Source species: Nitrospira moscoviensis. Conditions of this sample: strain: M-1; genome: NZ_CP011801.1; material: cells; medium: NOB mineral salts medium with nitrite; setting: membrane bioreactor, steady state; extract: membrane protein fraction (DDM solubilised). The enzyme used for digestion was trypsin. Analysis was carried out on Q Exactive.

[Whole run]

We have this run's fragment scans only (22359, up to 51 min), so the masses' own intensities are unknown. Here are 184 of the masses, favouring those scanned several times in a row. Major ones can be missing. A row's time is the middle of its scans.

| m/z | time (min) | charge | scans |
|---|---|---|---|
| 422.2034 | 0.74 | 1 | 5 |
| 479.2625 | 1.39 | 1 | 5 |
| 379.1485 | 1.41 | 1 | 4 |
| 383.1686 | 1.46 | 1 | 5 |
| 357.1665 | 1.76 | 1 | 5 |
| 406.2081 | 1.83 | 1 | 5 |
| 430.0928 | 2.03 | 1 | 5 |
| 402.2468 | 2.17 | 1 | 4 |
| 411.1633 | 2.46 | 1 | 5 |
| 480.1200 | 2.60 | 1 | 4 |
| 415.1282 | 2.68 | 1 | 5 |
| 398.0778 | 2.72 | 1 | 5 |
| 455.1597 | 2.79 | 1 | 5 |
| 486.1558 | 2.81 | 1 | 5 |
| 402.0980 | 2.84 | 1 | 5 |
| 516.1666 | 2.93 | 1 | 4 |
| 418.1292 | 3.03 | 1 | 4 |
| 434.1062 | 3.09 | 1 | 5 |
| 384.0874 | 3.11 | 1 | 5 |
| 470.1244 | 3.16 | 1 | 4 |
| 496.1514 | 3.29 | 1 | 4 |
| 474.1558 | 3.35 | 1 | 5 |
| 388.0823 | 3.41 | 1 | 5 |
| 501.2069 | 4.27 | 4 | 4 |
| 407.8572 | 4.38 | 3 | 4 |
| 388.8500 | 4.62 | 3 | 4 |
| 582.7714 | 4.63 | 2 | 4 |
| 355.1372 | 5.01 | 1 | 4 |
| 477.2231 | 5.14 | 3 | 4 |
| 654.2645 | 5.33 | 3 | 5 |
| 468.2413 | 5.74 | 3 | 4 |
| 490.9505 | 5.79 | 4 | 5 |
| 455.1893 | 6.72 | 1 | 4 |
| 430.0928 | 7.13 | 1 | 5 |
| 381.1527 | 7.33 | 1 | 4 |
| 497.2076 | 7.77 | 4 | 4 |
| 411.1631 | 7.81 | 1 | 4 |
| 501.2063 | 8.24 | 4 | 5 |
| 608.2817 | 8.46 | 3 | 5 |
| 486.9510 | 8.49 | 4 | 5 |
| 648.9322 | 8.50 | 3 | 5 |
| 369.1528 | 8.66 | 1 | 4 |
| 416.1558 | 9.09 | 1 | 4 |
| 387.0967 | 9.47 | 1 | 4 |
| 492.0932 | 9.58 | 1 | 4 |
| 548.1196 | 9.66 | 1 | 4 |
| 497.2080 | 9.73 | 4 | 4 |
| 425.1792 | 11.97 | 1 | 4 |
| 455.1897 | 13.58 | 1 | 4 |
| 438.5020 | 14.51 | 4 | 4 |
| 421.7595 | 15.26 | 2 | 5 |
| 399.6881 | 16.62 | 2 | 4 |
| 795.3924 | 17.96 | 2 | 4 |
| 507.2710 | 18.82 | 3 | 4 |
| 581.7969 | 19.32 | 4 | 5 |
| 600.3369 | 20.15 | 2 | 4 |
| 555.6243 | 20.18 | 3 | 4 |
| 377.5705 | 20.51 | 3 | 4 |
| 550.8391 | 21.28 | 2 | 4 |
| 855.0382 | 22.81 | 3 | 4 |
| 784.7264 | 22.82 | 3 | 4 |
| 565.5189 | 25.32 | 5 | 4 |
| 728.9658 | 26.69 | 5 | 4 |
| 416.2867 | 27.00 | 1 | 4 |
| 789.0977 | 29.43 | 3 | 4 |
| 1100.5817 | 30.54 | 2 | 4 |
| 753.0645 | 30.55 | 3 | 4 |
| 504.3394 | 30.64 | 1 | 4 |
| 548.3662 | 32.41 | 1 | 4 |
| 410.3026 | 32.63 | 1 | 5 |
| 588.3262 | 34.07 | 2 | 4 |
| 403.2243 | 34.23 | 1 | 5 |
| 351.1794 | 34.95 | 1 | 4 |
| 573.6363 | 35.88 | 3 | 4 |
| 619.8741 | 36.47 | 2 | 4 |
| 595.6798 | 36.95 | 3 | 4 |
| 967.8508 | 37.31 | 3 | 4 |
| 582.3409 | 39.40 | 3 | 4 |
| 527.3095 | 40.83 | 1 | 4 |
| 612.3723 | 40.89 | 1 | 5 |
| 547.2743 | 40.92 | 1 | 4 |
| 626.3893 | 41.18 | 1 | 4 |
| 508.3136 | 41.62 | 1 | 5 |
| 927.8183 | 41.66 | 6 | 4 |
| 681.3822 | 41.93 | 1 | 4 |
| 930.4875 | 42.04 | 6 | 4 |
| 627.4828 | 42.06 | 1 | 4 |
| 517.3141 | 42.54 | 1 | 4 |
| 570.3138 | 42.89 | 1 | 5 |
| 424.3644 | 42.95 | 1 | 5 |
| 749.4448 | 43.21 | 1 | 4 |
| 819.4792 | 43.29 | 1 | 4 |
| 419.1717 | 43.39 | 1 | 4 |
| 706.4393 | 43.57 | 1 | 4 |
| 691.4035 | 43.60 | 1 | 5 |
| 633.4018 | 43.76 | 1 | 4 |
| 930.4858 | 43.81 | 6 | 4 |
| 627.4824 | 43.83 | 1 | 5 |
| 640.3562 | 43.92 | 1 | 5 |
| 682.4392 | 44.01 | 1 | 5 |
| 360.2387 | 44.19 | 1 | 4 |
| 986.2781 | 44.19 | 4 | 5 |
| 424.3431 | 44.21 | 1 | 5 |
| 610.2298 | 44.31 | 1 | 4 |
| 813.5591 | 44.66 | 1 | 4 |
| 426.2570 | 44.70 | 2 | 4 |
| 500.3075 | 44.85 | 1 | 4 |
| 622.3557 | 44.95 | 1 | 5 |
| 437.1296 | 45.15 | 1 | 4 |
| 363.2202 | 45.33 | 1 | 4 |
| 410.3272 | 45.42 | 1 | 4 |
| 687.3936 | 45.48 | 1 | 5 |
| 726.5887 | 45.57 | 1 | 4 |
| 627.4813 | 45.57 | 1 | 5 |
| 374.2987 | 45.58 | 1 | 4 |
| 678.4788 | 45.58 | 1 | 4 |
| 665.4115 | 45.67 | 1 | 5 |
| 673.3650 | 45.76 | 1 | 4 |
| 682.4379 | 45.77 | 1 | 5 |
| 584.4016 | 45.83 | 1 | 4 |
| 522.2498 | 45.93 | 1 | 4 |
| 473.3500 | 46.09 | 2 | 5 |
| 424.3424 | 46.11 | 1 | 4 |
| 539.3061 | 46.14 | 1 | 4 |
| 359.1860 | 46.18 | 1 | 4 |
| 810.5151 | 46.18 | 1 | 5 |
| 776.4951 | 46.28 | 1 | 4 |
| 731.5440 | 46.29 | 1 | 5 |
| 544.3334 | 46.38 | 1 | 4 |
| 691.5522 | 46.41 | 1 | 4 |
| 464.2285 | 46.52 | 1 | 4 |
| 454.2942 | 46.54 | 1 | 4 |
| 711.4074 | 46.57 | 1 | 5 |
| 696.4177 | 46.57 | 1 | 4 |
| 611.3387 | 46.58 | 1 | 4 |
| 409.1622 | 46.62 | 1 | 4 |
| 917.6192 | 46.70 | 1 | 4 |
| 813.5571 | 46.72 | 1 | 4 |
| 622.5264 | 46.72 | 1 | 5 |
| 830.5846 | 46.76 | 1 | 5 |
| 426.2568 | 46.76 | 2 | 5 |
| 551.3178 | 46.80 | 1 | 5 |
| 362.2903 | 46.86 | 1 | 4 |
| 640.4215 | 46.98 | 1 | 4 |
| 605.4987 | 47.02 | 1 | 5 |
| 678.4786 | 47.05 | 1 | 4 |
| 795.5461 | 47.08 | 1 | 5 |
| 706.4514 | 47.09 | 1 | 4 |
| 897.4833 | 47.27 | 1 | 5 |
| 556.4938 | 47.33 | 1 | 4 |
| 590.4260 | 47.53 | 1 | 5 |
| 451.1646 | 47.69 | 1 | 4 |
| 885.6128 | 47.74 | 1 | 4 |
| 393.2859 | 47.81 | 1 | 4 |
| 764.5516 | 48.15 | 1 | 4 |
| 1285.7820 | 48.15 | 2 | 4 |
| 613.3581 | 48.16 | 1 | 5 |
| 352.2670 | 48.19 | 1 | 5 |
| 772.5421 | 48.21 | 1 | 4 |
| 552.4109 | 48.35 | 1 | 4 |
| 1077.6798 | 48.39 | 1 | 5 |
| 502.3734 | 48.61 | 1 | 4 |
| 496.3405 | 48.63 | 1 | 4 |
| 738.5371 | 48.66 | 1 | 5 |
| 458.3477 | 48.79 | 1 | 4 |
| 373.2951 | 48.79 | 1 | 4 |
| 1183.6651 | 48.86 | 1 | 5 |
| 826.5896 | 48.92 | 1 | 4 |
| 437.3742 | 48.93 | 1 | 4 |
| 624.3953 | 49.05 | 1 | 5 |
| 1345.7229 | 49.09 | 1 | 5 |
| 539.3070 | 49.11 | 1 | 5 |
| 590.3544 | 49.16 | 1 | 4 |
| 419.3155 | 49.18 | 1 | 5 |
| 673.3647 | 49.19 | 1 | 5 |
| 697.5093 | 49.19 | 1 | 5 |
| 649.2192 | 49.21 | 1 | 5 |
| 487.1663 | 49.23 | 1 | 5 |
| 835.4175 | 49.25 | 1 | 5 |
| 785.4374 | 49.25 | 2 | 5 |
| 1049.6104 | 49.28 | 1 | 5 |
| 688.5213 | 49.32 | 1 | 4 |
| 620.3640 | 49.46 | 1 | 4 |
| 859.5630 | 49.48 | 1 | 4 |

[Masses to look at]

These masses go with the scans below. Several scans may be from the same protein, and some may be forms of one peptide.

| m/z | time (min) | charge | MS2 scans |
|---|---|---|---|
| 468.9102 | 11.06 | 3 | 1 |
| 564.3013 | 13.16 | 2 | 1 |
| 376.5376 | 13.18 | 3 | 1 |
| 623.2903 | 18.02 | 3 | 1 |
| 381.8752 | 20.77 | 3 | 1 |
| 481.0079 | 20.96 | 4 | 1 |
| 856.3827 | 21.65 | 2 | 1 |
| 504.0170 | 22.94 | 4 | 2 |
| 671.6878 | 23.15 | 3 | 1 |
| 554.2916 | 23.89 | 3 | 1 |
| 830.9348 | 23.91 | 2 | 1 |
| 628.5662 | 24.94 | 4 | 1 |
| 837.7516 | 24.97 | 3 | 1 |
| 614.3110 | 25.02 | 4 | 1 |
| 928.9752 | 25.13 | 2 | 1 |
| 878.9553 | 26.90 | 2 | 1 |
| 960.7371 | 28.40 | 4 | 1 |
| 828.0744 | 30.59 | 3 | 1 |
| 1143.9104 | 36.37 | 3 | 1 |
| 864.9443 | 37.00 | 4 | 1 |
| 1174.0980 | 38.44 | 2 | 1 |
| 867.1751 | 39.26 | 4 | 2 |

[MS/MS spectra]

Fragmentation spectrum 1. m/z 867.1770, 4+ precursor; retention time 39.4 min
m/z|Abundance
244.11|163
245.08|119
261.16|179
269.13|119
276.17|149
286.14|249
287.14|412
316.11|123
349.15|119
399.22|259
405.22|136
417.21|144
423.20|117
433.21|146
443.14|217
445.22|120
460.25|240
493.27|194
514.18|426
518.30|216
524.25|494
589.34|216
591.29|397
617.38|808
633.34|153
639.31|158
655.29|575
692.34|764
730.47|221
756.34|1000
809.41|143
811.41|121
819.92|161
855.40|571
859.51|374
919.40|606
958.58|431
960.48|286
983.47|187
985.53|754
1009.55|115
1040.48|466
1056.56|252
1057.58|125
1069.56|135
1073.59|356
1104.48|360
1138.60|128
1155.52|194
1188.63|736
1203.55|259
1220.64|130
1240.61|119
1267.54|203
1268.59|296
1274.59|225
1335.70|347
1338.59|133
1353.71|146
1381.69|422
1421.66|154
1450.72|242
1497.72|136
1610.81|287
Top hit: TQGWETSFRYQIIKELFAYGQYTMTM[Oxidation]TR
Probability: 0.90
From: Putative Vitamin B12 transporter BtuB (NITMOv2_1830, A0A0K2GBC1)
Fragment assignments: y2 at 276.17; y3 at 423.20; y4 at 524.25; y5 at 655.29; y6 at 756.34; y7 at 919.40; y9 at 1104.48; y10 at 1267.54; y11 at 1338.59; b3 at 287.14; b12 at 1497.72; b13 at 1610.81; y4-64 at 460.25; y5-64 at 591.29; y6-64 at 692.34; y7-64 at 855.40; y8-64 at 983.47; y9-64 at 1040.48; y10-64 at 1203.55; y11-64 at 1274.59; y12-64 at 1421.66; b3-18 at 269.13; internal YGQ at 349.15; internal YQI at 405.22; internal YQII at 518.30
Probably co-isolated: IGLDFNDVEIPVFVR/2 at m/z 866.97, with b4 at 399.22; y5 at 617.38; y6 at 730.47; y7 at 859.51; y8 at 958.58

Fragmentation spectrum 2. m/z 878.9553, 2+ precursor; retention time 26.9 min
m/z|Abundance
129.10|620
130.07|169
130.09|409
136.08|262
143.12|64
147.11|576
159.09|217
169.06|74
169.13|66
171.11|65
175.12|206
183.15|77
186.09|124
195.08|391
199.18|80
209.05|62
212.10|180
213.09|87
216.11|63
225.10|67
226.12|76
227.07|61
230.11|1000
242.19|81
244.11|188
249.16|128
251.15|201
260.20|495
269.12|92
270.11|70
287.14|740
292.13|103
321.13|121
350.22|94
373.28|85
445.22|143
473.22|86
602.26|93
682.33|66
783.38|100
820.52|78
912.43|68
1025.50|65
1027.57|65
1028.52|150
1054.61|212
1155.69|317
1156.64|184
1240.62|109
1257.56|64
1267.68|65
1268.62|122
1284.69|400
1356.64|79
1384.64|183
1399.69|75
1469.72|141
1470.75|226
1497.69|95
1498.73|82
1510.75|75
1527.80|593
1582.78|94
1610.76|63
Top hit: TQGWETSFRYQIIK
Probability: 0.99
From: Putative Vitamin B12 transporter BtuB (NITMOv2_1830, A0A0K2GBC1)
Fragment assignments: y1 at 147.11; y2 at 260.20; y3 at 373.28; y6 at 820.52; y8 at 1054.61; y10 at 1284.69; y11 at 1470.75; y12 at 1527.80; b2 at 230.11; b3 at 287.14; b4 at 473.22; b5 at 602.26; b11 at 1384.64; b12 at 1497.69; y1-18 at 129.10; y1-17 at 130.09; y2-18 at 242.19; y10-17 at 1267.68; y12-17 at 1510.75; b2-18 at 212.10; b2-17 at 213.09; b3-18 at 269.12; b3-17 at 270.11; a4 at 445.22; a11 at 1356.64; a12 at 1469.72; internal QG at 186.09; internal GW-28 at 216.11; internal GW at 244.11; internal YQ at 292.13; immonium Y at 136.08; immonium W at 159.09

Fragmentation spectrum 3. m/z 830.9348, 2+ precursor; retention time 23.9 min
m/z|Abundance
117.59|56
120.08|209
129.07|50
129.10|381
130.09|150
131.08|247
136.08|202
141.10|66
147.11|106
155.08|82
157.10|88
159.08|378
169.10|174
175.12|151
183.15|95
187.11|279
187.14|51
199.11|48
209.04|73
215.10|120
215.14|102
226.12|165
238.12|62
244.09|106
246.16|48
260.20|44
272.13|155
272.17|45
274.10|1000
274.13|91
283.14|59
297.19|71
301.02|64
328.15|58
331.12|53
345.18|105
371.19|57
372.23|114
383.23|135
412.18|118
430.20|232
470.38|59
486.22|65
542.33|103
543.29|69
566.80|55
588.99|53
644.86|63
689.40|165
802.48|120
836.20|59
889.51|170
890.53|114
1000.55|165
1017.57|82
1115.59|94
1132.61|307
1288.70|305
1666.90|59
Top hit: SADVGVDQSLFD[Dehydrated]GKLK
Probability: 0.85
From: Putative Vitamin B12 transporter BtuB (NITMOv2_1830, A0A0K2GBC1)
Fragment assignments: y1 at 147.11; y2 at 260.20; y5 at 542.33; y6 at 689.40; y7 at 802.48; y8 at 889.51; y9 at 1017.57; y10 at 1132.61; y10^2+ at 566.80; y12 at 1288.70; y12^2+ at 644.86; b2 at 159.08; b3 at 274.10; b5 at 430.20; y1-18 at 129.10; y1-17 at 130.09; y9-17 at 1000.55; y10-17 at 1115.59; b5-18 at 412.18; a2 at 131.08; internal VG at 157.10; internal DV-28 at 187.11; internal DV at 215.10; internal DQ at 244.09; internal DVG at 272.13; internal D[Dehydrated]GK at 283.14; internal DQS at 331.12; internal DVGV at 371.19; immonium F at 120.08

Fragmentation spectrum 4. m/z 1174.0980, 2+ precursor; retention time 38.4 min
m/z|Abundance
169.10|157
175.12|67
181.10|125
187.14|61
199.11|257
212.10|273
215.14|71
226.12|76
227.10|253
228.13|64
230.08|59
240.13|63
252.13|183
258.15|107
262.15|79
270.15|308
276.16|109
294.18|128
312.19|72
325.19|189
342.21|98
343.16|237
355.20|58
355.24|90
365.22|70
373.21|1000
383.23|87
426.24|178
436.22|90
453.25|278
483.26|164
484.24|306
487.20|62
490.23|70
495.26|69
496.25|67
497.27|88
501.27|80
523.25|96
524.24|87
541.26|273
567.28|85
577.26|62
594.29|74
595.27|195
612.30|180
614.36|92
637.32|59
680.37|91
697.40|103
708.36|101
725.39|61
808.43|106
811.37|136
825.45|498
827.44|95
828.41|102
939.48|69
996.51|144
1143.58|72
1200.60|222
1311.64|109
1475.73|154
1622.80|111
Top hit: APTLNDLFFQGFGNPNLQPEK
Probability: 0.99
From: Putative Vitamin B12 transporter BtuB (NITMOv2_1830, A0A0K2GBC1)
Fragment assignments: y2 at 276.16; y3 at 373.21; y4 at 501.27; y5 at 614.36; y7 at 825.45; y8 at 939.48; y9 at 996.51; y10 at 1143.58; y11 at 1200.60; y13 at 1475.73; y14 at 1622.80; b2 at 169.10; b3 at 270.15; b4 at 383.23; b5 at 497.27; b6 at 612.30; b7 at 725.39; y2-18 at 258.15; y3-18 at 355.20; y4-18 at 483.26; y4-17 at 484.24; y7-17 at 808.43; y12-17 at 1311.64; b3-18 at 252.13; b4-18 at 365.22; b6-18 at 594.29; b6-17 at 595.27; b7-17 at 708.36; a4 at 355.24; internal PT-18 at 181.10; internal TL-28 at 187.14; internal PT at 199.11; internal NP at 212.10; internal TL at 215.14; internal QP at 226.12; internal PE at 227.10; internal LN at 228.13; internal ND at 230.08; internal PTL-18 at 294.18; internal PTL at 312.19; internal PNL at 325.19; internal LND at 343.16; internal PNLQ at 453.25; internal NDLF at 490.23; internal PTLND at 541.26

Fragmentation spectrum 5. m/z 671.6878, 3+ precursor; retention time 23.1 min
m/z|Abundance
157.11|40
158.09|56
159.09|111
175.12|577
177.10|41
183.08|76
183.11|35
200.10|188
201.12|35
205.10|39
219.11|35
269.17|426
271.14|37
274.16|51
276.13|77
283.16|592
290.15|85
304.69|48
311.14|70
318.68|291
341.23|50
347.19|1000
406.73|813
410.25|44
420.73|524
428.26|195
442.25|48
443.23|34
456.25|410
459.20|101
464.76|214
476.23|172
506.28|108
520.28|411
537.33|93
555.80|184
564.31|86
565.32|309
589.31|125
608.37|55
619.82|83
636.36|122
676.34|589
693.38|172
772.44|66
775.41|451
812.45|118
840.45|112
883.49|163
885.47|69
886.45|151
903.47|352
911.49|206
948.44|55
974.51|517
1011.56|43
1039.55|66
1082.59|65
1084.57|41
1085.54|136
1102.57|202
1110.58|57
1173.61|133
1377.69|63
Top hit: RLASHAGFAQAQVSLWDR
Probability: 0.99
From: Putative Vitamin B12 transporter BtuB (NITMOv2_1830, A0A0K2GBC1)
Fragment assignments: y1 at 175.12; y2 at 290.15; y3 at 476.23; y4 at 589.31; y5 at 676.34; y6 at 775.41; y7 at 903.47; y8 at 974.51; y9 at 1102.57; y10 at 1173.61; y12 at 1377.69; b3 at 341.23; b4 at 428.26; b5 at 565.32; b5^2+ at 283.16; b6 at 636.36; b6^2+ at 318.68; b7 at 693.38; b7^2+ at 347.19; b8 at 840.45; b8^2+ at 420.73; b9 at 911.49; b9^2+ at 456.25; b10 at 1039.55; b10^2+ at 520.28; b11 at 1110.58; b11^2+ at 555.80; b12^2+ at 619.82; y1-18 at 157.11; y1-17 at 158.09; y3-17 at 459.20; y7-18 at 885.47; y7-17 at 886.45; y7-18^2+ at 443.23; y9-17 at 1085.54; b4-18 at 410.25; b5-18^2+ at 274.16; a5 at 537.33; a6 at 608.37; a8 at 812.45; a9 at 883.49; a11 at 1082.59; internal GF-28 at 177.10; internal SL-18 at 183.11; internal AQ at 200.10; internal SL at 201.12; internal GF at 205.10; internal FA at 219.11; internal AQA at 271.14; internal AGF at 276.13; immonium W at 159.09

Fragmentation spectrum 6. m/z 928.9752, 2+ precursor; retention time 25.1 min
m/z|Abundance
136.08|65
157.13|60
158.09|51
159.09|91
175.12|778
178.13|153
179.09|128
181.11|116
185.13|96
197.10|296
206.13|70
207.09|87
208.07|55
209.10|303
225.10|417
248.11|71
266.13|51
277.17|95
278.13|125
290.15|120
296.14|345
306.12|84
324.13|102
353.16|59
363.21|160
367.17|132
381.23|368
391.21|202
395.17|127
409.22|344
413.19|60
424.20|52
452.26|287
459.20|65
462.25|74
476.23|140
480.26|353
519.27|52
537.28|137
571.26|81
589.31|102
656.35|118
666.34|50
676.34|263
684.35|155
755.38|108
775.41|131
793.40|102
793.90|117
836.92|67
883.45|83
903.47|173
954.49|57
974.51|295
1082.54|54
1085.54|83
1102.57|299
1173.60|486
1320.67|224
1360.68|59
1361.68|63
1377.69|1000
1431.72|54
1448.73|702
Compared with scan 5, the neutral mass is about 156.11 Da lighter. The peaks in common include that scan's y4, y5, y6, y7, y8, y9, y10 and y12. Moved by the same mass: that scan's b3 to 185.13 (b2 here), b5 to 409.22 (b4 here), b6 to 480.26 (b5 here), b7 to 537.28 (b6 here), b8 to 684.35 (b7 here).
Top hit: LASHAGFAQAQVSLWDR
Probability: 0.99
From: Putative Vitamin B12 transporter BtuB (NITMOv2_1830, A0A0K2GBC1)
Fragment assignments: y1 at 175.12; y2 at 290.15; y3 at 476.23; y4 at 589.31; y5 at 676.34; y6 at 775.41; y7 at 903.47; y8 at 974.51; y9 at 1102.57; y10 at 1173.60; y11 at 1320.67; y12 at 1377.69; y13 at 1448.73; y14^2+ at 793.40; y15^2+ at 836.92; b2 at 185.13; b4 at 409.22; b5 at 480.26; b6 at 537.28; b7 at 684.35; b8 at 755.38; b9 at 883.45; b10 at 954.49; b11 at 1082.54; y1-17 at 158.09; y3-17 at 459.20; y9-17 at 1085.54; y12-17 at 1360.68; y13-17 at 1431.72; b4-18 at 391.21; b5-18 at 462.25; b6-18 at 519.27; b7-18 at 666.34; a2 at 157.13; a4 at 381.23; a5 at 452.26; a7 at 656.35; internal HA-28 at 181.11; internal SH-28 at 197.10; internal SH-18 at 207.09; internal HA at 209.10; internal SH at 225.10; internal HAG at 266.13; internal ASH-18 at 278.13; internal ASH at 296.14; internal SHAG at 353.16; internal ASHA at 367.17; internal HAGF at 413.19; immonium W at 159.09; y14^2+ isotope at 793.90; y12-17 isotope at 1361.68

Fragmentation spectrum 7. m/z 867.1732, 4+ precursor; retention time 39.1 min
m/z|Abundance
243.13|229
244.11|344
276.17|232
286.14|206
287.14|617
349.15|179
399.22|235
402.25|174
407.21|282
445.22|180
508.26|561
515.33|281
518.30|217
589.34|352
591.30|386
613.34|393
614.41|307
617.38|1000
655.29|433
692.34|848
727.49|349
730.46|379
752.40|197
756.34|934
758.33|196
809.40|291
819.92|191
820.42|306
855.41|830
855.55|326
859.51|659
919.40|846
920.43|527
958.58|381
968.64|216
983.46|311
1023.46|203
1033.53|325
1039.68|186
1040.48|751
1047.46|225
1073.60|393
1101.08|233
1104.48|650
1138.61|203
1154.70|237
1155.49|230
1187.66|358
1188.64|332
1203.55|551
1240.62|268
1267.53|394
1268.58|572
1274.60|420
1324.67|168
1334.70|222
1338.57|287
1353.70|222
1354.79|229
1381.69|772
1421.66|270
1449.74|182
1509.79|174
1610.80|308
The same precursor as scan 1 and at about the same time. A modification may sit on another residue here, which would move the fragments between the two sites. Shared peaks include scan 1's b13, y2, y5, y6, y7, y9, y10 and y11.
Top hit: TQGWETSFRYQIIKELFAYGQYTM[Oxidation]TMTR
Probability: 0.90
From: Putative Vitamin B12 transporter BtuB (NITMOv2_1830, A0A0K2GBC1)
Fragment assignments: y2 at 276.17; y3 at 407.21; y4 at 508.26; y5 at 655.29; y6 at 756.34; y7 at 919.40; y8 at 1047.46; y9 at 1104.48; y10 at 1267.53; y11 at 1338.57; b3 at 287.14; b13 at 1610.80; y5-64 at 591.30; y6-64 at 692.34; y7-64 at 855.41; y8-64 at 983.46; y9-64 at 1040.48; y10-64 at 1203.55; y12-64 at 1421.66; internal YGQ at 349.15; internal YQII at 518.30
Probably co-isolated: IGLDFNDVEIPVFVR/2 at m/z 866.97, with b4 at 399.22; y5 at 617.38; y6 at 730.46; y7 at 859.51; y8 at 958.58; y9 at 1073.60; y12 at 1449.74

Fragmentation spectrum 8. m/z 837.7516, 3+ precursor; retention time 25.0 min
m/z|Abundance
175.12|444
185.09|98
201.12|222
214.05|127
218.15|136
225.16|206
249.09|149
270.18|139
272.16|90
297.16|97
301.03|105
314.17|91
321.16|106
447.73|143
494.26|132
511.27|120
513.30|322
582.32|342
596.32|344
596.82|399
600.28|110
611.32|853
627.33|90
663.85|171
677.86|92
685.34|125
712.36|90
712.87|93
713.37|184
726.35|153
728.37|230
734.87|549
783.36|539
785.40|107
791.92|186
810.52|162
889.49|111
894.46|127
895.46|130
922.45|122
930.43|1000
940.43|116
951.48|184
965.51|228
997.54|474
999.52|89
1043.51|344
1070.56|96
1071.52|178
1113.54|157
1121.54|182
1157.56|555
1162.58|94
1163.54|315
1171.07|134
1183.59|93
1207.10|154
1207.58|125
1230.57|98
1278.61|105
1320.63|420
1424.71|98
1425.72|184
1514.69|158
Top hit: VAVTGGIRQDH[Carbamidomethyl]YNIFGDATTYR
Probability: 0.90
From: Putative Vitamin B12 transporter BtuB (NITMOv2_1830, A0A0K2GBC1)
Fragment assignments: y1 at 175.12; y5 at 611.32; y6 at 726.35; y7 at 783.36; y8 at 930.43; y9 at 1043.51; y10 at 1157.56; y11 at 1320.63; y12 at 1514.69; y19^2+ at 1121.54; y20^2+ at 1171.07; b3 at 270.18; b10 at 997.54; b11^2+ at 596.32; b12^2+ at 677.86; b13^2+ at 734.87; y2-17 at 321.16; y5-18^2+ at 297.16; y20-17^2+ at 1162.58; internal VT at 201.12; internal AVT at 272.16; b11^2+ isotope at 596.82

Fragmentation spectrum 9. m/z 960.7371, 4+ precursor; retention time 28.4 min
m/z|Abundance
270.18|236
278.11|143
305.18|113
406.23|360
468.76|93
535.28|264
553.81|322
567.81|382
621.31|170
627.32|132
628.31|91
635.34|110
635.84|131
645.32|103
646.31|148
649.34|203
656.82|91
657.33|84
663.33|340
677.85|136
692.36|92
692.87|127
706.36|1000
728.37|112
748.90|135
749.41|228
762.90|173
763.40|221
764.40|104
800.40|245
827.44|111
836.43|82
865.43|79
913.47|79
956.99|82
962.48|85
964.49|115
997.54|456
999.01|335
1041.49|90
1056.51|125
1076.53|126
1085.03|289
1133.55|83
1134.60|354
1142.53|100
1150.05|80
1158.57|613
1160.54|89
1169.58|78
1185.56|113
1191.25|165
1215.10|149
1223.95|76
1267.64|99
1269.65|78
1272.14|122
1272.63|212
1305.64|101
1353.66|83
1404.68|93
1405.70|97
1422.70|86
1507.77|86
Top hit: VAVTGGIRQDHYNIFGDATTYRVTAGYLHQETGTK
Probability: 0.99
From: Putative Vitamin B12 transporter BtuB (NITMOv2_1830, A0A0K2GBC1)
Fragment assignments: y3 at 305.18; y4 at 406.23; y5 at 535.28; y6 at 663.33; y7 at 800.40; y8 at 913.47; y9 at 1076.53; y10 at 1133.55; y12 at 1305.64; y18^2+ at 999.01; y19^2+ at 1056.51; y20^2+ at 1085.03; y21^2+ at 1158.57; y22^2+ at 1215.10; y23^2+ at 1272.14; y24^2+ at 1353.66; y33^3+ at 1223.95; b3 at 270.18; b10 at 997.54; b11 at 1134.60; b11^2+ at 567.81; b12^2+ at 649.34; b13^2+ at 706.36; b14^2+ at 762.90; b15^2+ at 836.43; y6-18 at 645.32; y6-17 at 646.31; y21-17^2+ at 1150.05; b14-17 at 1507.77; b15-18^2+ at 827.44; internal YN at 278.11; b14^2+ isotope at 763.40

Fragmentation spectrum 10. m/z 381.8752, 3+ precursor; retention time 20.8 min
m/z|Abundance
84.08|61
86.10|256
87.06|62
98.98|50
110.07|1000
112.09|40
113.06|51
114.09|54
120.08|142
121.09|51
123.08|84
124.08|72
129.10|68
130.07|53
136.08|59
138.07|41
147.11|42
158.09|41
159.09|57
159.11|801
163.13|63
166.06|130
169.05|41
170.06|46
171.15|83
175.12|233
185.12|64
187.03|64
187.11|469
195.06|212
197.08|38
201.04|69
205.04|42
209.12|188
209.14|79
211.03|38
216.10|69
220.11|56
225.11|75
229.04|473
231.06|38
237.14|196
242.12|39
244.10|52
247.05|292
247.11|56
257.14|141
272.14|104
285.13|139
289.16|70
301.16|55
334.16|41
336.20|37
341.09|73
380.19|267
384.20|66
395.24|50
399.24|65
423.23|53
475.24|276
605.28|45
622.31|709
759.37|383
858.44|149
Top hit: VSVVHFWNR
Probability: 0.99
From: Putative Vitamin B12 transporter BtuB (NITMOv2_1830, A0A0K2GBC1)
Fragment assignments: y1 at 175.12; y2 at 289.16; y3 at 475.24; y4 at 622.31; y5 at 759.37; y5^2+ at 380.19; y6 at 858.44; b2 at 187.11; y1-17 at 158.09; y2-17 at 272.14; y4-17 at 605.28; a2 at 159.11; internal VH-28 at 209.14; internal VH at 237.14; internal HF-28 at 257.14; internal HF at 285.13; internal FW at 334.16; internal VVH at 336.20; internal VHF at 384.20; immonium N at 87.06; immonium H at 110.07; immonium R-17 at 112.09; immonium F at 120.08; immonium W at 159.09

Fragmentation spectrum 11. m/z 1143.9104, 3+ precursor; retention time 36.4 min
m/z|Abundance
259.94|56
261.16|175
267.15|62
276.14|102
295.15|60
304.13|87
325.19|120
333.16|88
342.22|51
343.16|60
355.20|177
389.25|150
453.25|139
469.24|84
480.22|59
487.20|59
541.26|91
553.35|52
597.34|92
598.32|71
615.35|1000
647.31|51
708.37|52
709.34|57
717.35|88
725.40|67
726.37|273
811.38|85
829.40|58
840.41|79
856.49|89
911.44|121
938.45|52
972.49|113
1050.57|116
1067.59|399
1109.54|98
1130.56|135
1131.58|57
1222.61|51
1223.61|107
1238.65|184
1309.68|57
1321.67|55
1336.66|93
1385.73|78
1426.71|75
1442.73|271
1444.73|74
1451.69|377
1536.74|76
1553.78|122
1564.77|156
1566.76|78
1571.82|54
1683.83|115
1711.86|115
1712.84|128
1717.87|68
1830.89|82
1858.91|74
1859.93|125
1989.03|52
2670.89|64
Top hit: ASYGTGFRAPTLNDLFFQGFGNPNLQPEKNK selected as M+1
Probability: 0.99
From: Putative Vitamin B12 transporter BtuB (NITMOv2_1830, A0A0K2GBC1)
Fragment assignments: y2 at 261.16; y3 at 389.25; y5 at 615.35; y7 at 856.49; y9 at 1067.59; y11 at 1238.65; y12 at 1385.73; y13 at 1442.73; y15 at 1717.87; b8 at 840.41; b9 at 911.44; b11 at 1109.54; b13 at 1336.66; b14 at 1451.69; b15 at 1564.77; b16 at 1711.86; b17 at 1858.91; y5-18 at 597.34; y5-17 at 598.32; y6-18 at 725.40; y6-17 at 726.37; y9-17 at 1050.57; y14-17 at 1553.78; b3-18 at 304.13; b14-18^2+ at 717.35; internal FF-28 at 267.15; internal FQ at 276.14; internal FF at 295.15; internal PNL at 325.19; internal FQG at 333.16; internal LND at 343.16; internal PEK at 355.20; internal PNLQ at 453.25; internal PEKN at 469.24; internal FFQG at 480.22; internal PTLND at 541.26

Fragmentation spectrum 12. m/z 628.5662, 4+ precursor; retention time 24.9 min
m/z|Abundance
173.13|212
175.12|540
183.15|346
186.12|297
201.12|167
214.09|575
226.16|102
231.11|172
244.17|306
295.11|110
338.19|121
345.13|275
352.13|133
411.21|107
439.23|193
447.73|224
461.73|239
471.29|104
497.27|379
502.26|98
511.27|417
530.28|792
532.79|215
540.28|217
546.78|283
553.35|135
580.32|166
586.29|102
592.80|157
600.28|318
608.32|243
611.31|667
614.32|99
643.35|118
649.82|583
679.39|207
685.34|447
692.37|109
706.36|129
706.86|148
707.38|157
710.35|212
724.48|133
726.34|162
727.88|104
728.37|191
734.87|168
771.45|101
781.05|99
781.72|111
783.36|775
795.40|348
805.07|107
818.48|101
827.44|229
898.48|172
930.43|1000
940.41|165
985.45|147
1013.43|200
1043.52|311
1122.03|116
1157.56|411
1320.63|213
Top hit: [Carbamidomethyl]-VAVTGGIRQDHYNIFGDATTYR
Probability: 0.40
Other contenders: VAVTGGIRQDH[Carbamidomethyl]YNIFGDATTYR - 0.20; VAVTGGIRQD[Carbamidomethyl]HYNIFGDATTYR - 0.10
The fragments leave the site open.
From: Putative Vitamin B12 transporter BtuB (NITMOv2_1830, A0A0K2GBC1), if the peptide is right
Fragment assignments for the leading candidate: y1 at 175.12; y2 at 338.19; y3 at 439.23; y4 at 540.28; y5 at 611.31; y6 at 726.34; y7 at 783.36; y8 at 930.43; y9 at 1043.52; y10 at 1157.56; y11 at 1320.63; b13^2+ at 734.87

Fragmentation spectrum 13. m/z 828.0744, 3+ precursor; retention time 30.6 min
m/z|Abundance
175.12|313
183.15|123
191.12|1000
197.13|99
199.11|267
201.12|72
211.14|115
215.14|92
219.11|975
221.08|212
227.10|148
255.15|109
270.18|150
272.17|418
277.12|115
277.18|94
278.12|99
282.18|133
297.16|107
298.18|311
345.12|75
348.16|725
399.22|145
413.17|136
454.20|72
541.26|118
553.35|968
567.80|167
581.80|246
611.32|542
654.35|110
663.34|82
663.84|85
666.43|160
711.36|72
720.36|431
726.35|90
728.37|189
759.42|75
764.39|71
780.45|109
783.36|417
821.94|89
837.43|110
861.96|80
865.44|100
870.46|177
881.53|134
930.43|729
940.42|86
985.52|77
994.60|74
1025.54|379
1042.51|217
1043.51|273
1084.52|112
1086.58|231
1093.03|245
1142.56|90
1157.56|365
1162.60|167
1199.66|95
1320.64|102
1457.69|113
Relative to scan 8, the neutral mass is about 29.03 Da lighter. Shared peaks include that scan's y1, y5, y6, y7, y8, y9, y10 and y11. Moved by the same mass, divided by the ion's charge: scan 8's b11^2+ to 581.80, b12^2+ to 663.34, b13^2+ to 720.36.
Top hit: [Formyl]-VAVTGGIRQDHYNIFGDATTYR
Probability: 0.85
From: Putative Vitamin B12 transporter BtuB (NITMOv2_1830, A0A0K2GBC1)
Fragment assignments: y1 at 175.12; y5 at 611.32; y6 at 726.35; y7 at 783.36; y8 at 930.43; y9 at 1043.51; y10 at 1157.56; y11 at 1320.64; y12 at 1457.69; y18^2+ at 1042.51; y19^2+ at 1093.03; y20^2+ at 1142.56; b2 at 199.11; b3 at 298.18; b4 at 399.22; b10 at 1025.54; b11 at 1162.60; b11^2+ at 581.80; b12^2+ at 663.34; b13^2+ at 720.36; y5-18^2+ at 297.16; y19-17^2+ at 1084.52; b13-18^2+ at 711.36; a3 at 270.18; internal VT at 201.12; internal YN at 278.12; b12^2+ isotope at 663.84

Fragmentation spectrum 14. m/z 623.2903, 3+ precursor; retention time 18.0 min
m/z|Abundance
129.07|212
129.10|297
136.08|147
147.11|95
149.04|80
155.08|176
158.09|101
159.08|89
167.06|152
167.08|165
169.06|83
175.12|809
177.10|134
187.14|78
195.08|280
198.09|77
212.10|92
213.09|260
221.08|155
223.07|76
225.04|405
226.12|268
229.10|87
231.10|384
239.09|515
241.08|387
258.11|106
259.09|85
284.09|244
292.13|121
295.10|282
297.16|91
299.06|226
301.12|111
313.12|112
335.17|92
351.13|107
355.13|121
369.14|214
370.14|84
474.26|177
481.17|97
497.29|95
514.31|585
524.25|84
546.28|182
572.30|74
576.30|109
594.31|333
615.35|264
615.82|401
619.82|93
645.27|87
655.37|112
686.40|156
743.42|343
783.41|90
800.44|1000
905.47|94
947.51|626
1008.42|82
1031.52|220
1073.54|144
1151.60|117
Top hit: EEQGDASGFFGGATPNKR
Probability: 0.99
From: Putative Vitamin B12 transporter BtuB (NITMOv2_1830, A0A0K2GBC1)
Fragment assignments: y1 at 175.12; y4 at 514.31; y5 at 615.35; y6 at 686.40; y7 at 743.42; y8 at 800.44; y9 at 947.51; y9^2+ at 474.26; y11 at 1151.60; y11^2+ at 576.30; y12^2+ at 619.82; b2 at 259.09; y1-17 at 158.09; y4-17 at 497.29; y8-17 at 783.41; b2-18 at 241.08; b3-18 at 369.14; a2 at 231.10; internal GA at 129.07; internal AS at 159.08; internal PN at 212.10; internal EQ at 258.11; internal SGF at 292.13; internal QGD at 301.12

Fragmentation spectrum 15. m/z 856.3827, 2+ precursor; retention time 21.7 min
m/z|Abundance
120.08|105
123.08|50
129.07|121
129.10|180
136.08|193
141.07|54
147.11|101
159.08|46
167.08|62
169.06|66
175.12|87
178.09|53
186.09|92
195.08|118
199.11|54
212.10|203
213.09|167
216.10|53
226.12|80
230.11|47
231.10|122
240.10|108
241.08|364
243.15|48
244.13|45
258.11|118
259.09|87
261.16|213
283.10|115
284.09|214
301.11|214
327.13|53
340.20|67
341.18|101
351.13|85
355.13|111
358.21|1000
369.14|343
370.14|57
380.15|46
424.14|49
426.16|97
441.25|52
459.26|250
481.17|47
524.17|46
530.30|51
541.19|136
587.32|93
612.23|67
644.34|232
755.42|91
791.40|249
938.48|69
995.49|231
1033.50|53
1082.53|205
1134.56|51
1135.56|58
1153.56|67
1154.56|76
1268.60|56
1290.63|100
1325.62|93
Relative to scan 14, this peptide measures about 156.10 Da lighter. Recurring here: scan 14's b2. Shifted by that mass: scan 14's y4 to 358.21 (y3 here), y5 to 459.26 (y4 here), y6 to 530.30 (y5 here), y7 to 587.32 (y6 here), y8 to 644.34 (y7 here).
Top hit: EEQGDASGFFGGATPNK
Probability: 0.99
From: Putative Vitamin B12 transporter BtuB (NITMOv2_1830, A0A0K2GBC1)
Fragment assignments: y1 at 147.11; y2 at 261.16; y3 at 358.21; y4 at 459.26; y5 at 530.30; y6 at 587.32; y7 at 644.34; y8 at 791.40; y9 at 938.48; y10 at 995.49; y11 at 1082.53; y12 at 1153.56; y13 at 1268.60; y14 at 1325.62; b2 at 259.09; y1-18 at 129.10; y2-18 at 243.15; y2-17 at 244.13; y3-18 at 340.20; y3-17 at 341.18; y4-18 at 441.25; y12-18 at 1135.56; b2-18 at 241.08; b3-18 at 369.14; b4-18 at 426.16; b5-18 at 541.19; b6-18 at 612.23; a2 at 231.10; internal GA at 129.07; internal AS-18 at 141.07; internal AS at 159.08; internal QG at 186.09; internal TP at 199.11; internal PN at 212.10; internal ASG at 216.10; internal GAT at 230.11; internal EQ-18 at 240.10; internal EQ at 258.11; internal QGD at 301.11; immonium F at 120.08; y12 isotope at 1154.56

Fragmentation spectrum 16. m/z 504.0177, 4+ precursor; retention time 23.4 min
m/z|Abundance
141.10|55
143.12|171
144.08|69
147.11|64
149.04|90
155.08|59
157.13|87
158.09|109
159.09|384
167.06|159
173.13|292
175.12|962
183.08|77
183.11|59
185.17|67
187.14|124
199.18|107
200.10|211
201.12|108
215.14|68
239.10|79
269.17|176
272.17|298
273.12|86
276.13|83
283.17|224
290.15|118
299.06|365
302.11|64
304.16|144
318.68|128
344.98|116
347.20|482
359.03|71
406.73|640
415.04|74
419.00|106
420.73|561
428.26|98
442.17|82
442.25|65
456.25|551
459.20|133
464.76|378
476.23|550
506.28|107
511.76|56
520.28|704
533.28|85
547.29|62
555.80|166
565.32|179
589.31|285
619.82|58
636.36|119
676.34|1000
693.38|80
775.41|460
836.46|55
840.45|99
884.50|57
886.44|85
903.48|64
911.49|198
The same neutral mass as scan 5, at another charge and at about the same time. Recurring here: that scan's b12^2+, y1, y2, y3, y4, y5, y6 and y7.
Top hit: RLASHAGFAQAQVSLWDR
Probability: 0.99
From: Putative Vitamin B12 transporter BtuB (NITMOv2_1830, A0A0K2GBC1)
Fragment assignments: y1 at 175.12; y2 at 290.15; y3 at 476.23; y4 at 589.31; y5 at 676.34; y6 at 775.41; y7 at 903.48; b4 at 428.26; b5 at 565.32; b5^2+ at 283.17; b6 at 636.36; b6^2+ at 318.68; b7 at 693.38; b7^2+ at 347.20; b8 at 840.45; b8^2+ at 420.73; b9 at 911.49; b9^2+ at 456.25; b10^2+ at 520.28; b11^2+ at 555.80; b12^2+ at 619.82; y1-17 at 158.09; y2-17 at 273.12; y3-17 at 459.20; y7-17 at 886.44; b10-17^2+ at 511.76; b11-17^2+ at 547.29; internal SL-28 at 173.13; internal SL-18 at 183.11; internal AQ at 200.10; internal SL at 201.12; internal AGF at 276.13; internal WD at 302.11; immonium W at 159.09

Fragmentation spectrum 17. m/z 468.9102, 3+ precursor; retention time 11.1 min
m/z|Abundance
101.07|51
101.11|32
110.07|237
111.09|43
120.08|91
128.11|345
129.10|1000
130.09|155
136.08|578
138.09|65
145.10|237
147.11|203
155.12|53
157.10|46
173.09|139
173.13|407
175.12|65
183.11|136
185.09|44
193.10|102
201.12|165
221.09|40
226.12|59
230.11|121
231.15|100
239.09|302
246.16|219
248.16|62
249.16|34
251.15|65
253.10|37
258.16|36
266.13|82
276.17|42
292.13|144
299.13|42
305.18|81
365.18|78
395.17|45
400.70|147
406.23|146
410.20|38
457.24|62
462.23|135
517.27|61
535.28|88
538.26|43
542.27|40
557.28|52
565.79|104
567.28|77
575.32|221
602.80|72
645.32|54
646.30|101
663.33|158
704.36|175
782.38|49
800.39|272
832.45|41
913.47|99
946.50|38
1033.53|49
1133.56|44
Relative to scan 9, the neutral mass is about 2435.21 Da lighter. The peaks in common include that scan's y3, y4, y5, y6, y7, y8 and y10.
Top hit: VTAGYLHQETGTK
Probability: 0.99
From: Putative Vitamin B12 transporter BtuB (NITMOv2_1830, A0A0K2GBC1)
Fragment assignments: y1 at 147.11; y2 at 248.16; y3 at 305.18; y4 at 406.23; y5 at 535.28; y6 at 663.33; y7 at 800.39; y7^2+ at 400.70; y8 at 913.47; y8^2+ at 457.24; y10 at 1133.56; y10^2+ at 567.28; y11^2+ at 602.80; b2 at 201.12; y1-18 at 129.10; y1-17 at 130.09; y6-18 at 645.32; y6-17 at 646.30; y7-18 at 782.38; b2-18 at 183.11; a2 at 173.13; internal TA-28 at 145.10; internal TA at 173.09; internal GY-28 at 193.10; internal GY at 221.09; internal TAG at 230.11; internal LH at 251.15; internal HQ at 266.13; internal AGY at 292.13; internal HQE at 395.17; internal YLHQ at 542.27; immonium Q at 101.07; immonium K at 101.11; immonium H at 110.07; immonium Y at 136.08
Probably co-isolated: KFPSNKELSEAR/3 at m/z 469.26, with y1 at 175.12; y2 at 246.16; b2 at 276.17; y4 at 462.23; y5 at 575.32; y6 at 704.36; y7 at 832.45; y8 at 946.50; y9 at 1033.53

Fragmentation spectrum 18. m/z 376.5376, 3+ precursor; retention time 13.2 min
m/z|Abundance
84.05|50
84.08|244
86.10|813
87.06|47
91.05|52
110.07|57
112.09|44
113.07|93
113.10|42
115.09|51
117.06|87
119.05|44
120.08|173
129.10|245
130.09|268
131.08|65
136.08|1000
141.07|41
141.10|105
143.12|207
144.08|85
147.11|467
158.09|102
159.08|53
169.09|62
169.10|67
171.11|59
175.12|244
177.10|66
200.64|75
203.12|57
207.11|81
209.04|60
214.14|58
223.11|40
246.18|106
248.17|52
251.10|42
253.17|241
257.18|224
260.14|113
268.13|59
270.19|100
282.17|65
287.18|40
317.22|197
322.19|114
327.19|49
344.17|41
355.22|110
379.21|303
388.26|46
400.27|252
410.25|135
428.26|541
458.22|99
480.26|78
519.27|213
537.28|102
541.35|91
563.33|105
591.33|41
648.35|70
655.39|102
Top hit: LRASYGTGFR
Probability: 0.99
From: Putative Vitamin B12 transporter BtuB (NITMOv2_1830, A0A0K2GBC1)
Fragment assignments: y1 at 175.12; y2 at 322.19; y3 at 379.21; y4 at 480.26; y5 at 537.28; b2 at 270.19; b4 at 428.26; b5 at 591.33; b6 at 648.35; y1-17 at 158.09; y5-18 at 519.27; y5-18^2+ at 260.14; b2-17 at 253.17; b4-18 at 410.25; a4 at 400.27; a5 at 563.33; internal AS-28 at 131.08; internal AS-18 at 141.07; internal AS at 159.08; internal SY-28 at 223.11; internal SY at 251.10; immonium L/I at 86.10; immonium R-17 at 112.09; immonium F at 120.08; immonium Y at 136.08

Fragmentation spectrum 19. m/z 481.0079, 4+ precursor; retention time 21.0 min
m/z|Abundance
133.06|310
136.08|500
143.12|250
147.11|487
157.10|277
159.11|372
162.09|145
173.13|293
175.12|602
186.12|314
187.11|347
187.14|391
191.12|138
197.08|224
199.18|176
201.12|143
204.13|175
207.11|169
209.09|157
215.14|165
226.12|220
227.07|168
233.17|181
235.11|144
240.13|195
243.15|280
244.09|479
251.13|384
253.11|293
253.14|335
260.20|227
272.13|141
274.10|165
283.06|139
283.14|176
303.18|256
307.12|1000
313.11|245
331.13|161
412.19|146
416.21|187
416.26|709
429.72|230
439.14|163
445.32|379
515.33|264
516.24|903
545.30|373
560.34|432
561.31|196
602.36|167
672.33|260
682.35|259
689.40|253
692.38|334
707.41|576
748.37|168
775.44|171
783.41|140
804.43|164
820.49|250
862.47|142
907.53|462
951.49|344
Top hit: NKSADVGVDQSLFDGKLK
Probability: 0.99
From: Putative Vitamin B12 transporter BtuB (NITMOv2_1830, A0A0K2GBC1)
Fragment assignments: y1 at 147.11; y2 at 260.20; y4 at 445.32; y5 at 560.34; y6 at 707.41; y7 at 820.49; y8 at 907.53; y8^3+ at 303.18; b2 at 243.15; b5 at 516.24; b7 at 672.33; y6-18 at 689.40; b2-17 at 226.12; internal DVG at 272.13; internal SAD at 274.10; internal DQS-18 at 313.11; internal DQS at 331.13
Probably co-isolated: FSEKFDSSVLQR/3 at m/z 481.58, with y1 at 175.12; b2 at 235.11; y3 at 416.26; y4 at 515.33; y5 at 602.36; y7 at 804.43; y8 at 951.49

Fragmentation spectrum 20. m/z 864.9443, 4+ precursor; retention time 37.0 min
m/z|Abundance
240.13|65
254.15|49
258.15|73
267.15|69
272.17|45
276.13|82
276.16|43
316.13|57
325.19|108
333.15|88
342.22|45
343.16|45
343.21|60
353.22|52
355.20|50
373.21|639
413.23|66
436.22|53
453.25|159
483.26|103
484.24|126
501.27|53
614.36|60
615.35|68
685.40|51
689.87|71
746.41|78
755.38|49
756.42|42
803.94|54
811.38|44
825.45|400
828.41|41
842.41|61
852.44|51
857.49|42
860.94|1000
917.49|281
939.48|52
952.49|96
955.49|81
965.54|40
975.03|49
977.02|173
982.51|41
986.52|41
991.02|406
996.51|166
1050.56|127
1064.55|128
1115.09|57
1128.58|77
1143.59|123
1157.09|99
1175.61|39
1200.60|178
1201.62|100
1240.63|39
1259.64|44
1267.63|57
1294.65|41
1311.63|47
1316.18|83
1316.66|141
Top hit: LRASYGTGFRAPTLNDLFFQGFGNPNLQPEK selected as M+1
Probability: 0.98
From: Putative Vitamin B12 transporter BtuB (NITMOv2_1830, A0A0K2GBC1)
Fragment assignments: y2 at 276.16; y3 at 373.21; y4 at 501.27; y5 at 614.36; y7 at 825.45; y7^2+ at 413.23; y8 at 939.48; y9 at 996.51; y10 at 1143.59; y11 at 1200.60; b13^2+ at 689.87; b14^2+ at 746.41; b16^2+ at 860.94; b17^2+ at 917.49; b18^2+ at 991.02; b19^2+ at 1064.55; b20^2+ at 1128.58; b21^2+ at 1157.09; b24^2+ at 1316.18; y2-18 at 258.15; y3-18 at 355.20; y4-18 at 483.26; y4-17 at 484.24; y12-17 at 1311.63; y23-18^2+ at 1316.66; b16-17^2+ at 852.44; b18-17^2+ at 982.51; internal PNL at 325.19; internal FQG at 333.15; internal LND at 343.16; internal PNLQ at 453.25

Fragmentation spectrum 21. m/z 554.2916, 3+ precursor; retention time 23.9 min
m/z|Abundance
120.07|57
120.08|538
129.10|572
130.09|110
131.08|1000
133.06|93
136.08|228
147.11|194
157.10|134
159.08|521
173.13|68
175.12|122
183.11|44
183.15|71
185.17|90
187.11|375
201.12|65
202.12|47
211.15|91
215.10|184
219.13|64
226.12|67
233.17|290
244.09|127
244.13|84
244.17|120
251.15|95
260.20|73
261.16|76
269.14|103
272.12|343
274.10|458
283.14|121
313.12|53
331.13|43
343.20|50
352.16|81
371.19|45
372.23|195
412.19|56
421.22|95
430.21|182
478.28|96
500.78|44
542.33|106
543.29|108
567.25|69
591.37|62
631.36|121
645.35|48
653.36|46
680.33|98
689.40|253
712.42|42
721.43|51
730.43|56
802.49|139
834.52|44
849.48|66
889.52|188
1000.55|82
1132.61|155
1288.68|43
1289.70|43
Same neutral mass as scan 3, at another charge and at about the same time. Recurring here: that scan's y1, y2, y5, y6, y7, y8, y10 and y12.
Top hit: SADVGVDQSLFD[Dehydrated]GKLK
Probability: 0.85
From: Putative Vitamin B12 transporter BtuB (NITMOv2_1830, A0A0K2GBC1)
Fragment assignments: y1 at 147.11; y2 at 260.20; y5 at 542.33; y6 at 689.40; y7 at 802.49; y8 at 889.52; y10 at 1132.61; y12 at 1288.68; b2 at 159.08; b3 at 274.10; y1-18 at 129.10; y1-17 at 130.09; y9-17 at 1000.55; a2 at 131.08; internal VG at 157.10; internal SL-28 at 173.13; internal SL-18 at 183.11; internal DV-28 at 187.11; internal SL at 201.12; internal DV at 215.10; internal LF-28 at 233.17; internal DQ at 244.09; internal LF at 261.16; internal DVG at 272.12; internal D[Dehydrated]GK at 283.14; internal DQS-18 at 313.12; internal DQS at 331.13; internal DVGV at 371.19; internal FD[Dehydrated]GK at 430.21; immonium F at 120.08

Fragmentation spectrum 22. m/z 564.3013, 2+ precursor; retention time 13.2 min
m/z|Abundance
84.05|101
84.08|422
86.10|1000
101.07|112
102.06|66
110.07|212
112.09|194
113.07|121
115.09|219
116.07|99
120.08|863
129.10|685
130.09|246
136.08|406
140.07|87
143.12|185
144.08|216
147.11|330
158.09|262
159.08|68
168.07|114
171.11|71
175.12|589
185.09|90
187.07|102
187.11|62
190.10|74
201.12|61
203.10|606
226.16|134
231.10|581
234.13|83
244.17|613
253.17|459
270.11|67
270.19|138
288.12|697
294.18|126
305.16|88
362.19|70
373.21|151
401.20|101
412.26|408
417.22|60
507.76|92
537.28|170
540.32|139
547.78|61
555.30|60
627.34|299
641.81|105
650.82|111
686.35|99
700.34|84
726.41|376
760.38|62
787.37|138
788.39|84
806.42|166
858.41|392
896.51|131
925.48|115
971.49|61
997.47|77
The same neutral mass as scan 18, at another charge and at about the same time. The peaks in common include that scan's b2, y1 and y5.
Top hit: LRASYGTGFR
Probability: 0.99
From: Putative Vitamin B12 transporter BtuB (NITMOv2_1830, A0A0K2GBC1)
Fragment assignments: y1 at 175.12; y5 at 537.28; y6 at 700.34; y7 at 787.37; y8 at 858.41; y9^2+ at 507.76; b2 at 270.19; b8 at 806.42; y1-17 at 158.09; y2-17 at 305.16; y3-17 at 362.19; b2-17 at 253.17; precursor-18^2+ at 555.30; immonium L/I at 86.10; immonium R-17 at 112.09; immonium F at 120.08; immonium Y at 136.08

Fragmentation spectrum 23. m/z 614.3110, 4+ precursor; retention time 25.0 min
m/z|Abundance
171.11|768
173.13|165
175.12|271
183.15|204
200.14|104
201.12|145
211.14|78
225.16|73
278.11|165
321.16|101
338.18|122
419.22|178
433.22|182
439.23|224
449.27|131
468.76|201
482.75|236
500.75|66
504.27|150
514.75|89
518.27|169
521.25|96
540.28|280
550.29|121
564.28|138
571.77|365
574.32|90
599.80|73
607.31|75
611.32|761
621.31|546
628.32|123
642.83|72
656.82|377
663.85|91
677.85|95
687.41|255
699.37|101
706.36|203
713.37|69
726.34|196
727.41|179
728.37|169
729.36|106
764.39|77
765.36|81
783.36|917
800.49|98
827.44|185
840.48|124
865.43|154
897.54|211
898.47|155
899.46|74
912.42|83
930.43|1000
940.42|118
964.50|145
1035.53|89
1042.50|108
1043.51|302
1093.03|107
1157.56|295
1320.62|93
Compared with scan 8, this peptide measures about 57.02 Da lighter. Recurring here: that scan's y1, y5, y6, y7, y8, y9, y10 and y11. Moved by the same mass, divided by the ion's charge: scan 8's b13^2+ to 706.36, y19^2+ to 1093.03.
Top hit: VAVTGGIRQDHYNIFGDATTYR
Probability: 0.99
From: Putative Vitamin B12 transporter BtuB (NITMOv2_1830, A0A0K2GBC1)
Fragment assignments: y1 at 175.12; y2 at 338.18; y3 at 439.23; y4 at 540.28; y5 at 611.32; y6 at 726.34; y7 at 783.36; y8 at 930.43; y9 at 1043.51; y10 at 1157.56; y11 at 1320.62; y18^2+ at 1042.50; y19^2+ at 1093.03; b2 at 171.11; b13^2+ at 706.36; y2-17 at 321.16; y7-18 at 765.36; y8-18 at 912.42; internal VT-28 at 173.13; internal VT at 201.12; internal YN at 278.11

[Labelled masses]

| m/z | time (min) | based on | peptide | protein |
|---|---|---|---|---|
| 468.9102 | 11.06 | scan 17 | VTAGYLHQETGTK | Putative Vitamin B12 transporter BtuB (A0A0K2GBC1) |
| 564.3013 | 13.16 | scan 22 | LRASYGTGFR | Putative Vitamin B12 transporter BtuB (A0A0K2GBC1) |
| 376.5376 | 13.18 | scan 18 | LRASYGTGFR | Putative Vitamin B12 transporter BtuB (A0A0K2GBC1) |
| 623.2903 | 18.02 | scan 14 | EEQGDASGFFGGATPNKR | Putative Vitamin B12 transporter BtuB (A0A0K2GBC1) |
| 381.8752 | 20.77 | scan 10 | VSVVHFWNR | Putative Vitamin B12 transporter BtuB (A0A0K2GBC1) |
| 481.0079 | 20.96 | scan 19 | NKSADVGVDQSLFDGKLK | Putative Vitamin B12 transporter BtuB (A0A0K2GBC1) |
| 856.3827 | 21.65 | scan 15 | EEQGDASGFFGGATPNK | Putative Vitamin B12 transporter BtuB (A0A0K2GBC1) |
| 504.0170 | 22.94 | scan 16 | RLASHAGFAQAQVSLWDR | Putative Vitamin B12 transporter BtuB (A0A0K2GBC1) |
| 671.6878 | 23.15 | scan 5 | RLASHAGFAQAQVSLWDR | Putative Vitamin B12 transporter BtuB (A0A0K2GBC1) |
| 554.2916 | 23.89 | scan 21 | SADVGVDQSLFD[Dehydrated]GKLK | Putative Vitamin B12 transporter BtuB (A0A0K2GBC1) |
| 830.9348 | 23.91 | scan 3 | SADVGVDQSLFD[Dehydrated]GKLK | Putative Vitamin B12 transporter BtuB (A0A0K2GBC1) |
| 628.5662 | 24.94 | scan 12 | [Carbamidomethyl]-VAVTGGIRQDHYNIFGDATTYR (only a guess) | Putative Vitamin B12 transporter BtuB (A0A0K2GBC1), if the peptide is right |
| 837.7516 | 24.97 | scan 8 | VAVTGGIRQDH[Carbamidomethyl]YNIFGDATTYR | Putative Vitamin B12 transporter BtuB (A0A0K2GBC1) |
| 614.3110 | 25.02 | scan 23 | VAVTGGIRQDHYNIFGDATTYR | Putative Vitamin B12 transporter BtuB (A0A0K2GBC1) |
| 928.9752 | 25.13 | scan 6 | LASHAGFAQAQVSLWDR | Putative Vitamin B12 transporter BtuB (A0A0K2GBC1) |
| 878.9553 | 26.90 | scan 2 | TQGWETSFRYQIIK | Putative Vitamin B12 transporter BtuB (A0A0K2GBC1) |
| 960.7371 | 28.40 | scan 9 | VAVTGGIRQDHYNIFGDATTYRVTAGYLHQETGTK | Putative Vitamin B12 transporter BtuB (A0A0K2GBC1) |
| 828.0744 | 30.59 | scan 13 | [Formyl]-VAVTGGIRQDHYNIFGDATTYR | Putative Vitamin B12 transporter BtuB (A0A0K2GBC1) |
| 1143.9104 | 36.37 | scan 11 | ASYGTGFRAPTLNDLFFQGFGNPNLQPEKNK selected as M+1 | Putative Vitamin B12 transporter BtuB (A0A0K2GBC1) |
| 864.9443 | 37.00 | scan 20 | LRASYGTGFRAPTLNDLFFQGFGNPNLQPEK selected as M+1 | Putative Vitamin B12 transporter BtuB (A0A0K2GBC1) |
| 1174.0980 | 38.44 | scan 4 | APTLNDLFFQGFGNPNLQPEK | Putative Vitamin B12 transporter BtuB (A0A0K2GBC1) |
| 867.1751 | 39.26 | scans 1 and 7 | TQGWETSFRYQIIKELFAYGQYTMTM[Oxidation]TR | Putative Vitamin B12 transporter BtuB (A0A0K2GBC1) |

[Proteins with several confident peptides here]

- Scans 1, 2, 3, 4, 5, 6, 7, 8, 9, 10, 11, 13, 14, 15, 16, 17, 18, 19, 20, 21, 22 and 23: 16 peptides of Putative Vitamin B12 transporter BtuB (NITMOv2_1830, A0A0K2GBC1). These scans cover residues 378-505 and 537-564 of its 674 residues. Scan 12 may belong here too.